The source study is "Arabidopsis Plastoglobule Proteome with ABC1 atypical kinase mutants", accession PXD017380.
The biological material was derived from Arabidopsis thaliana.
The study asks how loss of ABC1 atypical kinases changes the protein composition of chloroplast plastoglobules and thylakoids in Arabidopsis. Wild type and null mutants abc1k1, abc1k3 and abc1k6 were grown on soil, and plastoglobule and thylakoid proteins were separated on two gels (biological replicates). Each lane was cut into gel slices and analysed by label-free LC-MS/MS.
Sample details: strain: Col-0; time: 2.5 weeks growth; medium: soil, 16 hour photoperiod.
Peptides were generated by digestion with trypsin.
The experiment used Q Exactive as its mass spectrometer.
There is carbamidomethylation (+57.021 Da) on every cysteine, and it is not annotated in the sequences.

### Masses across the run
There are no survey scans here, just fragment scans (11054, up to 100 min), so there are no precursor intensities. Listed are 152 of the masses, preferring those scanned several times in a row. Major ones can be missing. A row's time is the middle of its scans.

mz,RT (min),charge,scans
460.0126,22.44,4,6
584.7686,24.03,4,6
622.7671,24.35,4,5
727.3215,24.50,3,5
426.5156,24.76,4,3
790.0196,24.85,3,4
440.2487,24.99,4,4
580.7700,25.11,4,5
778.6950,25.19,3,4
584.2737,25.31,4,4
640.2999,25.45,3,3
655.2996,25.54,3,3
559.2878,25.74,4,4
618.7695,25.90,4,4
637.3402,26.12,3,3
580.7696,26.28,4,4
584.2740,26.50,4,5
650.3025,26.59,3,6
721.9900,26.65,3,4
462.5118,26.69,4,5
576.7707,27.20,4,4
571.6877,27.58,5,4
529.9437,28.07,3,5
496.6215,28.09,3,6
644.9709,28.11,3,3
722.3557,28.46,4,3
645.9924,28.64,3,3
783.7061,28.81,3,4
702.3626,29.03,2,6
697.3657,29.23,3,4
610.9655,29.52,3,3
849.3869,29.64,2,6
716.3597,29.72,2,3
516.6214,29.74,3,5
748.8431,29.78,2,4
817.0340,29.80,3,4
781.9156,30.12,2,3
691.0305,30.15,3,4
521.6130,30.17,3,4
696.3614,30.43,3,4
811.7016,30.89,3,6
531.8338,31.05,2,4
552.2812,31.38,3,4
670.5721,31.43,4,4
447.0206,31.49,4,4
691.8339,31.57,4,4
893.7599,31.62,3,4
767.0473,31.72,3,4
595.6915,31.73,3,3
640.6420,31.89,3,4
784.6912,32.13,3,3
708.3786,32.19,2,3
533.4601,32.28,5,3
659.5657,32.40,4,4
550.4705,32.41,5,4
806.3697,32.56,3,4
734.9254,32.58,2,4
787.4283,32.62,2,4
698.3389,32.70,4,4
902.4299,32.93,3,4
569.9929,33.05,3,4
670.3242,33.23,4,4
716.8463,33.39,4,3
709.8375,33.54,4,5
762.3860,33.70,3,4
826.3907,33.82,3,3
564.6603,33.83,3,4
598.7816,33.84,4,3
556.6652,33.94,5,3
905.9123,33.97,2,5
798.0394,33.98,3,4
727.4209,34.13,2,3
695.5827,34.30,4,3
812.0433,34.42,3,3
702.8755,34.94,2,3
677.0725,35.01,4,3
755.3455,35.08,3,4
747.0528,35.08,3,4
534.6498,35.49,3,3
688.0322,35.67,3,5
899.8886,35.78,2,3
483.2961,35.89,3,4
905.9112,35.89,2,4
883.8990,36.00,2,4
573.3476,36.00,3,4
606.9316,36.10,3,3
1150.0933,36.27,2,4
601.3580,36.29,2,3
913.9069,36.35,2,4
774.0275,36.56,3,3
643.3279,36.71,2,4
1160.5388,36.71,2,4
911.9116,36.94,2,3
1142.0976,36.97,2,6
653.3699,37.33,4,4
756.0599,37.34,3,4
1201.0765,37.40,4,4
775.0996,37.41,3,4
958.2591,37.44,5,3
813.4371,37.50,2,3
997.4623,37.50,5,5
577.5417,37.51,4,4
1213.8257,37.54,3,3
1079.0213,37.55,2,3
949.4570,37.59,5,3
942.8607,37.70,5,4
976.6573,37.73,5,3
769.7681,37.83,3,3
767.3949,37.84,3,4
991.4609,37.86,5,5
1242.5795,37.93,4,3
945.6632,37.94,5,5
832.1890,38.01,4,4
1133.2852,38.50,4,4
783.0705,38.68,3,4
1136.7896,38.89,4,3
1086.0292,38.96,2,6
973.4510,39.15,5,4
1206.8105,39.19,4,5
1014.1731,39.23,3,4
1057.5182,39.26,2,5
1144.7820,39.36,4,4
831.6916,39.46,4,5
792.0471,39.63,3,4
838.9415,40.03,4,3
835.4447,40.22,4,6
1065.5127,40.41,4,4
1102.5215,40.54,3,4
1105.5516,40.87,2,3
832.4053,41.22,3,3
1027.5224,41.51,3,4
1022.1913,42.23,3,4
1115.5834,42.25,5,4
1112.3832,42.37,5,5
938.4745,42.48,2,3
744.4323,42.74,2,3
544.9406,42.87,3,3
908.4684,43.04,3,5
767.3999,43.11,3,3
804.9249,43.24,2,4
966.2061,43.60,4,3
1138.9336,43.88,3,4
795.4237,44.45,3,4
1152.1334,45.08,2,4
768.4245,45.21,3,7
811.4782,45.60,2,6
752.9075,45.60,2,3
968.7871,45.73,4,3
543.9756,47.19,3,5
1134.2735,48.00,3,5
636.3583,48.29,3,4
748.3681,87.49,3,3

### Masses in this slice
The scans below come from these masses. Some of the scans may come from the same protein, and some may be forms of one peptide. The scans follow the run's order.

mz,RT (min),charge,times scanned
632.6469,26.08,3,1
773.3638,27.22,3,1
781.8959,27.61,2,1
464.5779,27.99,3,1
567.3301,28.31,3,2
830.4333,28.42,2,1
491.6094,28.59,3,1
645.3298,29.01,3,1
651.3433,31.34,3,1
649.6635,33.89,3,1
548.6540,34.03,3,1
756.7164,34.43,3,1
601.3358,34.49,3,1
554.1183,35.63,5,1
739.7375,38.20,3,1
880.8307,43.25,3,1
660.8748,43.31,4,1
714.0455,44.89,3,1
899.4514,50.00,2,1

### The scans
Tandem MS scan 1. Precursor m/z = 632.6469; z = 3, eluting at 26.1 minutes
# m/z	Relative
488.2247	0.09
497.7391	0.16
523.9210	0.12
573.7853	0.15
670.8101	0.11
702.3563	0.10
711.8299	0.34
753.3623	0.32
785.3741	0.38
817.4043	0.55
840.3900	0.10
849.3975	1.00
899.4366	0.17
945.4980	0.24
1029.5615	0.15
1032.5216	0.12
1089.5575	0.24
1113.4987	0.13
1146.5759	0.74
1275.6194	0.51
Top candidate: VVGAFM[+15.9949]EGGSGDENKALAK
Assignment confidence: strong
Fragment annotation: 573.7853 = y12^2 | 711.8299 = y14^2 | 753.3623 = y15-CH4SO^2 | 785.3741 = y15^2 | 840.3900 = y17-H2O^2 | 849.3975 = y17^2 | 945.4980 = y9 | 1032.5216 = y10 | 1089.5575 = y11 | 1146.5759 = y12 | 1275.6194 = y13

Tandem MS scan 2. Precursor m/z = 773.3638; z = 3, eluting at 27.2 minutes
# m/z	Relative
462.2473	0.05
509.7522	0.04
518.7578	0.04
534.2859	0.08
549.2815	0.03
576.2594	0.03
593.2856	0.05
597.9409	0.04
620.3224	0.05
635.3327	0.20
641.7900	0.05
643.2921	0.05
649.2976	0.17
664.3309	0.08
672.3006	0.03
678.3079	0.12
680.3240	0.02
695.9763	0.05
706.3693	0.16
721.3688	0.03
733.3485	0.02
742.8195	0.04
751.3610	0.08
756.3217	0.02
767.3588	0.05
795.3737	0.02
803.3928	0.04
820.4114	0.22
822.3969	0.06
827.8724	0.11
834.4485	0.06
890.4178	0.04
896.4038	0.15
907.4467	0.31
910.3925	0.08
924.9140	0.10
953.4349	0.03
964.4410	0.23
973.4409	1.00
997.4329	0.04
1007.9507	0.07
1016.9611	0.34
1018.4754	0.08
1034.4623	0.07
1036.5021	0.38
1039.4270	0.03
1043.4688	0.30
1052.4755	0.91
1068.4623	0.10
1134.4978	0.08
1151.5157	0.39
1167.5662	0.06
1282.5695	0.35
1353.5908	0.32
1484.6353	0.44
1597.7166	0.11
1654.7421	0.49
Top candidate: none found

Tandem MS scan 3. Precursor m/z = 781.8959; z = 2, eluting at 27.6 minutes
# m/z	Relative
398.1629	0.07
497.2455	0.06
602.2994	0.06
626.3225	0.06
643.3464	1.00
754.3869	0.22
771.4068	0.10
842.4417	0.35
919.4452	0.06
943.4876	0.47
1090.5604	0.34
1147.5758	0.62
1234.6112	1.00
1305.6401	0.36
Top candidate: GTVASGFTAQPNGEVK
Assignment confidence: very strong
Fragment annotation: 602.2994 = b7-H2O | 626.3225 = y6-NH3 | 643.3464 = y6 | 754.3869 = y7-NH3 | 771.4068 = y7 | 842.4417 = y8 | 943.4876 = y9 | 1090.5604 = y10 | 1147.5758 = y11 | 1234.6112 = y12 | 1305.6401 = y13

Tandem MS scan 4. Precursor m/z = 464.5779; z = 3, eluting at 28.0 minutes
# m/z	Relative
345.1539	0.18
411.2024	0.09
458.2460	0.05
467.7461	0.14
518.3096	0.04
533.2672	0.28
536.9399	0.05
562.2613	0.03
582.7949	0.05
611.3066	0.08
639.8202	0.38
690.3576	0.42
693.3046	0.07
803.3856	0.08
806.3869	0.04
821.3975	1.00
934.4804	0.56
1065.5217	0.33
Top candidate: IGGVMIMGDRGTGK
Assignment confidence: very strong
Fragment annotation: 411.2024 = y8^2 | 458.2460 = b5 | 467.7461 = y9^2 | 518.3096 = y5 | 533.2672 = y10^2 | 582.7949 = y11^2 | 611.3066 = y12^2 | 639.8202 = y13^2 | 690.3576 = y7 | 803.3856 = y8-H2O | 821.3975 = y8 | 934.4804 = y9 | 1065.5217 = y10

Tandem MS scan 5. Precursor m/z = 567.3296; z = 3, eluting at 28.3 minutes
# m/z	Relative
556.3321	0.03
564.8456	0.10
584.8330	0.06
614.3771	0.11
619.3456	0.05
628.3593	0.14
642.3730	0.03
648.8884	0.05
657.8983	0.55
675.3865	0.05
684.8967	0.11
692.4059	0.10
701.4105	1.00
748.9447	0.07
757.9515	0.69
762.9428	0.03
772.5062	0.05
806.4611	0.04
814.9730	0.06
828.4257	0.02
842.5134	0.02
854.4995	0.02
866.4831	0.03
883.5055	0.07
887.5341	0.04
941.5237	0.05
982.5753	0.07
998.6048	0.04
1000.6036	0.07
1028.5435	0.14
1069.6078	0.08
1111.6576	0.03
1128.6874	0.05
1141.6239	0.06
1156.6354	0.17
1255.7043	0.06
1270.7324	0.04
Top candidate: ANLSSVQIDRELKVK
Assignment confidence: very strong
Fragment annotation: 556.3321 = y9-NH3^2 | 564.8456 = y9^2 | 614.3771 = y10^2 | 648.8884 = y11-H2O^2 | 657.8983 = y11^2 | 692.4059 = y12-H2O^2 | 701.4105 = y12^2 | 748.9447 = y13-H2O^2 | 757.9515 = y13^2 | 772.5062 = y6 | 806.4611 = y14-NH3^2 | 814.9730 = y14^2 | 887.5341 = y7 | 1111.6576 = y9-NH3 | 1128.6874 = y9

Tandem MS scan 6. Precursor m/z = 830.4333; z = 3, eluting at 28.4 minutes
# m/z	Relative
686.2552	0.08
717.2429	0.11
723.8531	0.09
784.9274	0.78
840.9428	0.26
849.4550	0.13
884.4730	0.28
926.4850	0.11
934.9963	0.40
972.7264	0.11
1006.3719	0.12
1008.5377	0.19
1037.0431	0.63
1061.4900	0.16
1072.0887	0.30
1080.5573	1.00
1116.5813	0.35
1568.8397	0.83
Top candidate: GTVASGFTAQPNGEVKEVQLKDGR via the M+1 peak
Assignment confidence: strong
Fragment annotation: 784.9274 = y14^2 | 884.4730 = y16^2 | 926.4850 = y17-NH3^2 | 934.9963 = y17^2 | 1008.5377 = y18^2 | 1037.0431 = y19^2 | 1080.5573 = y20^2 | 1568.8397 = y14

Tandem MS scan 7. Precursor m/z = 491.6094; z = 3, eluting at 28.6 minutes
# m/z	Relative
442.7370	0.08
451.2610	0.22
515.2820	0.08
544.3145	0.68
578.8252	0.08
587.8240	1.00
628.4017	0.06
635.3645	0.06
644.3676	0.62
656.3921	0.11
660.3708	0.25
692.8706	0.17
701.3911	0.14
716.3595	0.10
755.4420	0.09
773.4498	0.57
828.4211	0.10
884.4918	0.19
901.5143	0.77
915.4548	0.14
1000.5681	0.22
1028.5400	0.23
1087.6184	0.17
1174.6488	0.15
Relative to scan 5, this peptide measures about 227.16 Da lighter. Shifted by that mass, divided by the ion's charge: scan 5's y7 to 660.3708 (y5 here), y9 to 901.5143 (y7 here), y9^2 to 451.2610 (y7^2 here), y11^2 to 544.3145 (y9^2 here), y12^2 to 587.8240 (y10^2 here).
Top candidate: ANLSSVQIDRELK
Assignment confidence: very strong
Fragment annotation: 451.2610 = y7^2 | 544.3145 = y9^2 | 578.8252 = y10-H2O^2 | 587.8240 = y10^2 | 635.3645 = y11-H2O^2 | 644.3676 = y11^2 | 660.3708 = y5 | 692.8706 = y12-NH3^2 | 701.3911 = y12^2 | 755.4420 = y6-H2O | 773.4498 = y6 | 884.4918 = y7-NH3 | 901.5143 = y7 | 1000.5681 = y8 | 1087.6184 = y9 | 1174.6488 = y10

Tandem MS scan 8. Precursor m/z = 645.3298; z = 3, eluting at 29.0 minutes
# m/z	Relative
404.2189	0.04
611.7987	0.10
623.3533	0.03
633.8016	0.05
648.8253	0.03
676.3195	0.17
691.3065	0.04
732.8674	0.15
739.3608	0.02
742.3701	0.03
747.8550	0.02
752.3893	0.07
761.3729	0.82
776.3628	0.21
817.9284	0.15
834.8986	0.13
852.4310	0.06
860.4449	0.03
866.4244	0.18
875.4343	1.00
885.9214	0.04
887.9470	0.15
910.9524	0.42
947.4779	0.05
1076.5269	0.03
Top candidate: IADR[+14.0157]GAEFVPAREWM[+15.9949]R
Assignment confidence: very weak
Alternative assignments: IADR[+14.0157]GAEFVPAREW[+15.9949]MR (very weak)
Same sequence; the site is what is uncertain.
Fragment annotation (best match): 732.8674 = y12^2 | 776.3628 = y5-NH3 | 817.9284 = y13^2 | 866.4244 = y14-H2O^2 | 875.4343 = y14^2 | 910.9524 = y15^2

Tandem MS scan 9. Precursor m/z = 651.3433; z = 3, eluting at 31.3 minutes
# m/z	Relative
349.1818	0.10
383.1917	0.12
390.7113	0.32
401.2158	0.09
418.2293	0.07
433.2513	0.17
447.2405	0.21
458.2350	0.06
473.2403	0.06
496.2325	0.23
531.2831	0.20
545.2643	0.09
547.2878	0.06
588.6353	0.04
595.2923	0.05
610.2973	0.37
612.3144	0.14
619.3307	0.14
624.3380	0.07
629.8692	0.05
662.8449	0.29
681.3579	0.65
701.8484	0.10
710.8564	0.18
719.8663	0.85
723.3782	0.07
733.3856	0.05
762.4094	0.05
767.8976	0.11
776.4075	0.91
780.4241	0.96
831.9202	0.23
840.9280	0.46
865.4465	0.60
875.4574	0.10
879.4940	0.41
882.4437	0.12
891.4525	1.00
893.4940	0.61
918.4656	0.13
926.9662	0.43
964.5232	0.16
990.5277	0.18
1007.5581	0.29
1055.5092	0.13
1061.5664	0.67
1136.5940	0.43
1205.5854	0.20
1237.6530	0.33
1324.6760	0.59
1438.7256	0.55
Top candidate: VATEINSTEQVVGKFDSK
Assignment confidence: strong
Fragment annotation: 383.1917 = b4-H2O | 390.7113 = y7^2 | 496.2325 = y4 | 619.3307 = y11^2 | 624.3380 = y5 | 662.8449 = y12^2 | 681.3579 = y6 | 710.8564 = y13-H2O^2 | 719.8663 = y13^2 | 762.4094 = y7-H2O | 767.8976 = y14-NH3^2 | 776.4075 = y14^2 | 780.4241 = y7 | 831.9202 = y15-H2O^2 | 840.9280 = y15^2 | 879.4940 = y8 | 882.4437 = y16-H2O^2 | 891.4525 = y16^2 | 918.4656 = y17-NH3^2 | 926.9662 = y17^2 | 990.5277 = y9-NH3 | 1007.5581 = y9 | 1055.5092 = b10-H2O | 1136.5940 = y10 | 1237.6530 = y11 | 1324.6760 = y12 | 1438.7256 = y13

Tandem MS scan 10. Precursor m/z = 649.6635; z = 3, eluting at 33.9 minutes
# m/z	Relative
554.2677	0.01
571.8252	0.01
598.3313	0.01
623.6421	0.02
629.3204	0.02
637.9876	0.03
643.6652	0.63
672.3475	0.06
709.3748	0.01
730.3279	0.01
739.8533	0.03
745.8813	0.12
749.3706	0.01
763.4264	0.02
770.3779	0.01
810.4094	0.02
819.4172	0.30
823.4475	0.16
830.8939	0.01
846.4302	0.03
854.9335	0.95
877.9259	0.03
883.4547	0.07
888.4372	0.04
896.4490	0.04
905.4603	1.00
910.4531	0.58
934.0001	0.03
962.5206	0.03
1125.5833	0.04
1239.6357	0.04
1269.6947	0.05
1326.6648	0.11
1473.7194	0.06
Top candidate: HTAFFSNYRPQFYLR
Assignment confidence: very strong
Fragment annotation: 598.3313 = y4 | 672.3475 = y10^2 | 709.3748 = y5-NH3 | 739.8533 = b12-H2O^2 | 745.8813 = y11^2 | 810.4094 = y12-H2O^2 | 819.4172 = y12^2 | 823.4475 = y6 | 854.9335 = y13^2 | 877.9259 = b14-H2O^2 | 896.4490 = y14-H2O^2 | 905.4603 = y14^2 | 962.5206 = y7-NH3 | 1125.5833 = y8-NH3 | 1239.6357 = y9-NH3 | 1326.6648 = y10-NH3 | 1473.7194 = y11-NH3

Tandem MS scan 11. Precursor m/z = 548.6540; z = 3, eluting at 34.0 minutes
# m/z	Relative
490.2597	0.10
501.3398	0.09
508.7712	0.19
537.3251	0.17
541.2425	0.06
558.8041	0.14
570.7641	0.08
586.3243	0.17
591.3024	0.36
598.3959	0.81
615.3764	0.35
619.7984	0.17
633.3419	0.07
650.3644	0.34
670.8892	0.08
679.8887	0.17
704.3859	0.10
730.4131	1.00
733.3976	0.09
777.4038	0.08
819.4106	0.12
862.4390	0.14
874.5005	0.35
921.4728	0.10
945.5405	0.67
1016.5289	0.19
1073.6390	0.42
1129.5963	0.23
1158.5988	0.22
Top candidate: ALTEGVKAFEPGLLAK
Assignment confidence: very strong
Fragment annotation: 501.3398 = y5 | 537.3251 = y10^2 | 598.3959 = y6 | 615.3764 = y12^2 | 670.8892 = y13-H2O^2 | 679.8887 = y13^2 | 730.4131 = y14^2 | 874.5005 = y8 | 945.5405 = y9 | 1073.6390 = y10

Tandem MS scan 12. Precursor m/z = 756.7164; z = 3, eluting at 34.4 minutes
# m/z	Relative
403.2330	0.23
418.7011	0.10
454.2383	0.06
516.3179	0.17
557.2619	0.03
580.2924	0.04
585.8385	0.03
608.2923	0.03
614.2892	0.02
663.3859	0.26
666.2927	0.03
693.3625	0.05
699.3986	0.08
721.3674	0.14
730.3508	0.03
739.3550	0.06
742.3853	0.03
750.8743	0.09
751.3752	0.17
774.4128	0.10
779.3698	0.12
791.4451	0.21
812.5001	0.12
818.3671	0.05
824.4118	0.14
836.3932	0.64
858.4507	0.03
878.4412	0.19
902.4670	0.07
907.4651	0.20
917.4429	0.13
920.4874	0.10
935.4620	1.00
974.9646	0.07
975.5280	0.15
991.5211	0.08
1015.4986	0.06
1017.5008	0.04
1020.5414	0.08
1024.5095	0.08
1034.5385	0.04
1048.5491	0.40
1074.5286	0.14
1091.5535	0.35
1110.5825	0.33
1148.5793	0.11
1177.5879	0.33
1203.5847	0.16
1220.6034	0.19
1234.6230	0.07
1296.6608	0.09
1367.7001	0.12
Top candidate: not identified

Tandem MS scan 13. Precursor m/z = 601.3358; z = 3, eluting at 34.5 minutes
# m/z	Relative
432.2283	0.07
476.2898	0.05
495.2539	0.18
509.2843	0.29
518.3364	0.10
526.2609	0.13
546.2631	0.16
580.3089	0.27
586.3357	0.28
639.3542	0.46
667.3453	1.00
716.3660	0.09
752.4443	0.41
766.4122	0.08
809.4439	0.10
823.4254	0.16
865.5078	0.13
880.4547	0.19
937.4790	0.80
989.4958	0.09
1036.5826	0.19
Top candidate: SFKYIILGGGVSAGYAAK
Assignment confidence: very strong
Fragment annotation: 518.3364 = int(KYII) | 526.2609 = b4 | 580.3089 = y6 | 639.3542 = b5 | 667.3453 = y7 | 752.4443 = b6 | 766.4122 = y8 | 823.4254 = y9 | 865.5078 = b7 | 880.4547 = y10 | 937.4790 = y11 | 1036.5826 = b10

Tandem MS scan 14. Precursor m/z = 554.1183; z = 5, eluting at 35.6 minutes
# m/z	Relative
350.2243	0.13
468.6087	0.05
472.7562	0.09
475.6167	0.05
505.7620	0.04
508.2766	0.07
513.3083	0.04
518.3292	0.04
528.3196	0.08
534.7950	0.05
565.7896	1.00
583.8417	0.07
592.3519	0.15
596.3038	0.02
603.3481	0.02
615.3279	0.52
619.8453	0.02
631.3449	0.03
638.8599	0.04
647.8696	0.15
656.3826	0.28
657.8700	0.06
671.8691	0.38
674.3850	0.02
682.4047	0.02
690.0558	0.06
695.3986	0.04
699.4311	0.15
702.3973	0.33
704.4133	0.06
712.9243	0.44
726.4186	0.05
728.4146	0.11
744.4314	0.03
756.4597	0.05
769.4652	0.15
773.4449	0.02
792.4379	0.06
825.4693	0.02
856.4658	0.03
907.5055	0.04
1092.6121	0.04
Top candidate: none found

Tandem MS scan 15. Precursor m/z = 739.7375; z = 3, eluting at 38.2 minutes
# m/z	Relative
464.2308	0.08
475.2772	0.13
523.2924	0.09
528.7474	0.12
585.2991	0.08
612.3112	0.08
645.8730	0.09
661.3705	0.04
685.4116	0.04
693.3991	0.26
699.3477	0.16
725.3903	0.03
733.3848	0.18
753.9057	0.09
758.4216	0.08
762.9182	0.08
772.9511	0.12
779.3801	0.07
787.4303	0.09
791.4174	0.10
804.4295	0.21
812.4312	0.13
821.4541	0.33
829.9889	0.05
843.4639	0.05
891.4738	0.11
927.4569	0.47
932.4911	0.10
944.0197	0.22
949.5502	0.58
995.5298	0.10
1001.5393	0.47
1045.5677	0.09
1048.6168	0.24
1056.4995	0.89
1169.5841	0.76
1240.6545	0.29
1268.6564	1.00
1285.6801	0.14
Top candidate: ARPSAESLDELVKQGISFAAK
Assignment confidence: very strong
Fragment annotation: 464.2308 = b9^2 | 475.2772 = y9^2 | 523.2924 = y5 | 528.7474 = b10^2 | 585.2991 = b11^2 | 612.3112 = b6 | 645.8730 = y12^2 | 693.3991 = y7 | 699.3477 = b7 | 753.9057 = b14-H2O^2 | 762.9182 = b14^2 | 791.4174 = b15^2 | 804.4295 = y8-NH3 | 812.4312 = b8 | 821.4541 = y8 | 891.4738 = b17^2 | 927.4569 = b9 | 949.5502 = y9 | 995.5298 = y19^2 | 1048.6168 = y10 | 1056.4995 = b10 | 1169.5841 = b11 | 1240.6545 = a12 | 1268.6564 = b12

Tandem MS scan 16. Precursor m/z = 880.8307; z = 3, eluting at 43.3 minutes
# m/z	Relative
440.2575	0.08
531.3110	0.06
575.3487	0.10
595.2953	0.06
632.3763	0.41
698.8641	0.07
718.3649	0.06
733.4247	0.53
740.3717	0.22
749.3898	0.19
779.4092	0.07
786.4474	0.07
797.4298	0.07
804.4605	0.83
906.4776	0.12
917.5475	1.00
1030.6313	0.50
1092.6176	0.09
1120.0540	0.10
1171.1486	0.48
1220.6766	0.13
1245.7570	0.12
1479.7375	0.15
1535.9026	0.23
Top candidate: SLVSATGDVFKYQTLIIATGSTVLR
Assignment confidence: strong
Fragment annotation: 440.2575 = b5-H2O | 575.3487 = y5 | 632.3763 = y6 | 698.8641 = b13^2 | 733.4247 = y7 | 749.3898 = b14^2 | 786.4474 = y8-H2O | 804.4605 = y8 | 917.5475 = y9 | 1030.6313 = y10 | 1171.1486 = y22^2 | 1220.6766 = y23^2

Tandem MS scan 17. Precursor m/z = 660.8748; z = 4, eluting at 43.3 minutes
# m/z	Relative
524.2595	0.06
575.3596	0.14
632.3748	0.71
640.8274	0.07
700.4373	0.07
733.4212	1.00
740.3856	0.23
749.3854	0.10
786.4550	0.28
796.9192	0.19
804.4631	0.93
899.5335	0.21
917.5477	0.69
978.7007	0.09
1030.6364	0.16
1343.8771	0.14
The same neutral mass as scan 16, in a different charge state and at about the same time. Recurring here: scan 16's b14^2, y5, y6, y7, y8, y9 and y10.
Top candidate: SLVSATGDVFKYQTLIIATGSTVLR
Assignment confidence: strong
Fragment annotation: 575.3596 = y5 | 632.3748 = y6 | 733.4212 = y7 | 740.3856 = b14-H2O^2 | 749.3854 = b14^2 | 786.4550 = y8-H2O | 796.9192 = b15-H2O^2 | 804.4631 = y8 | 899.5335 = y9-H2O | 917.5477 = y9 | 1030.6364 = y10

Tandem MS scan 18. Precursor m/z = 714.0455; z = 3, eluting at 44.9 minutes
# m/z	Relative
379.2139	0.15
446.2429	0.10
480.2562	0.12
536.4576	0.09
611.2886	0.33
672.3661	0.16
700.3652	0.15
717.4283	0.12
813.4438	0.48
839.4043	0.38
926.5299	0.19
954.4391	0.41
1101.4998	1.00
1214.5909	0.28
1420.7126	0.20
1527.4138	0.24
Top candidate: ITKDNGALLIFDEVMTGFR
Assignment confidence: very strong
Fragment annotation: 379.2139 = y3 | 480.2562 = y4 | 611.2886 = y5 | 672.3661 = a7 | 700.3652 = b7 | 813.4438 = b8 | 839.4043 = y7 | 926.5299 = b9 | 954.4391 = y8 | 1101.4998 = y9 | 1214.5909 = y10

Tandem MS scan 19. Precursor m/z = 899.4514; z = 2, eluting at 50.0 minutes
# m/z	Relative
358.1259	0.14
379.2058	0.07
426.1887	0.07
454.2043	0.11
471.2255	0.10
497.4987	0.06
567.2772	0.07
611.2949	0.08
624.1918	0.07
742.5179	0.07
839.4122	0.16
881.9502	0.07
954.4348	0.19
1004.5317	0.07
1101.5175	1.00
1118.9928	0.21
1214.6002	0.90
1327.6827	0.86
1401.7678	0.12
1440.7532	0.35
Against scan 18, the neutral mass is about 342.23 Da lighter. Shared peaks include that scan's y3, y5, y7, y8, y9 and y10. Shifted by that mass: scan 18's b8 to 471.2255 (b5 here).
Top candidate: DNGALLIFDEVMTGFR
Assignment confidence: very strong
Fragment annotation: 379.2058 = y3 | 471.2255 = b5 | 567.2772 = b6-NH3 | 611.2949 = y5 | 839.4122 = y7 | 954.4348 = y8 | 1101.5175 = y9 | 1214.6002 = y10 | 1327.6827 = y11 | 1440.7532 = y12

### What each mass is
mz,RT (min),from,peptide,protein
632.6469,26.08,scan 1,VVGAFM[+15.9949]EGGSGDENKALAK,MDAR1
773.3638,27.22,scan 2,unknown,-
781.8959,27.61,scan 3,GTVASGFTAQPNGEVK,MDAR1
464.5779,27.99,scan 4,IGGVMIMGDRGTGK,CHLI1 (or a close relative)
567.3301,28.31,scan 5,ANLSSVQIDRELKVK,CHLI1
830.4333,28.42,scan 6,GTVASGFTAQPNGEVKEVQLKDGR via the M+1 peak,MDAR1
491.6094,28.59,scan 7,ANLSSVQIDRELK,CHLI1
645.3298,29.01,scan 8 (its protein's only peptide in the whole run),IADR[+14.0157]GAEFVPAREWM[+15.9949]R (only a guess),"hypothetical protein (A0A654GF01), if the peptide is right (rests on one peptide)"
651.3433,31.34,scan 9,VATEINSTEQVVGKFDSK,CHLI1
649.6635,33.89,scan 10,HTAFFSNYRPQFYLR,TUFA
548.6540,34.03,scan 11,ALTEGVKAFEPGLLAK,CHLI1 (or a close relative)
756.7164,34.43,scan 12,unknown,-
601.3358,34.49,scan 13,SFKYIILGGGVSAGYAAK,MDAR1
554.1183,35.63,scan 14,unknown,-
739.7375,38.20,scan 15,ARPSAESLDELVKQGISFAAK,MDAR1
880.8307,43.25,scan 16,SLVSATGDVFKYQTLIIATGSTVLR,MDAR1
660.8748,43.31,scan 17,SLVSATGDVFKYQTLIIATGSTVLR,MDAR1
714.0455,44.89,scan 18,ITKDNGALLIFDEVMTGFR,GSA2
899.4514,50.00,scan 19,DNGALLIFDEVMTGFR,GSA2

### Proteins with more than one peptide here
- Scans 1, 3, 6, 13, 15, 16 and 17: 6 peptides of Monodehydroascorbate reductase 1, peroxisomal (MDAR1, Q9LFA3). These scans cover residues 5-22, 104-128, 225-248, 391-409 and 413-433 of its 434 residues.
- Scans 4, 5, 7, 9 and 11: 5 peptides of Magnesium-chelatase subunit ChlI-1, chloroplastic (CHLI1, P16127). These scans cover residues 64-81, 112-125, 201-216 and 335-349 of its 424 residues. 2 of the peptides could also come from a close relative.
- Scans 18 and 19: 2 peptides of Glutamate-1-semialdehyde 2,1-aminomutase 2, chloroplastic (GSA2, Q42522). These scans cover residues 273-291 of its 472 residues.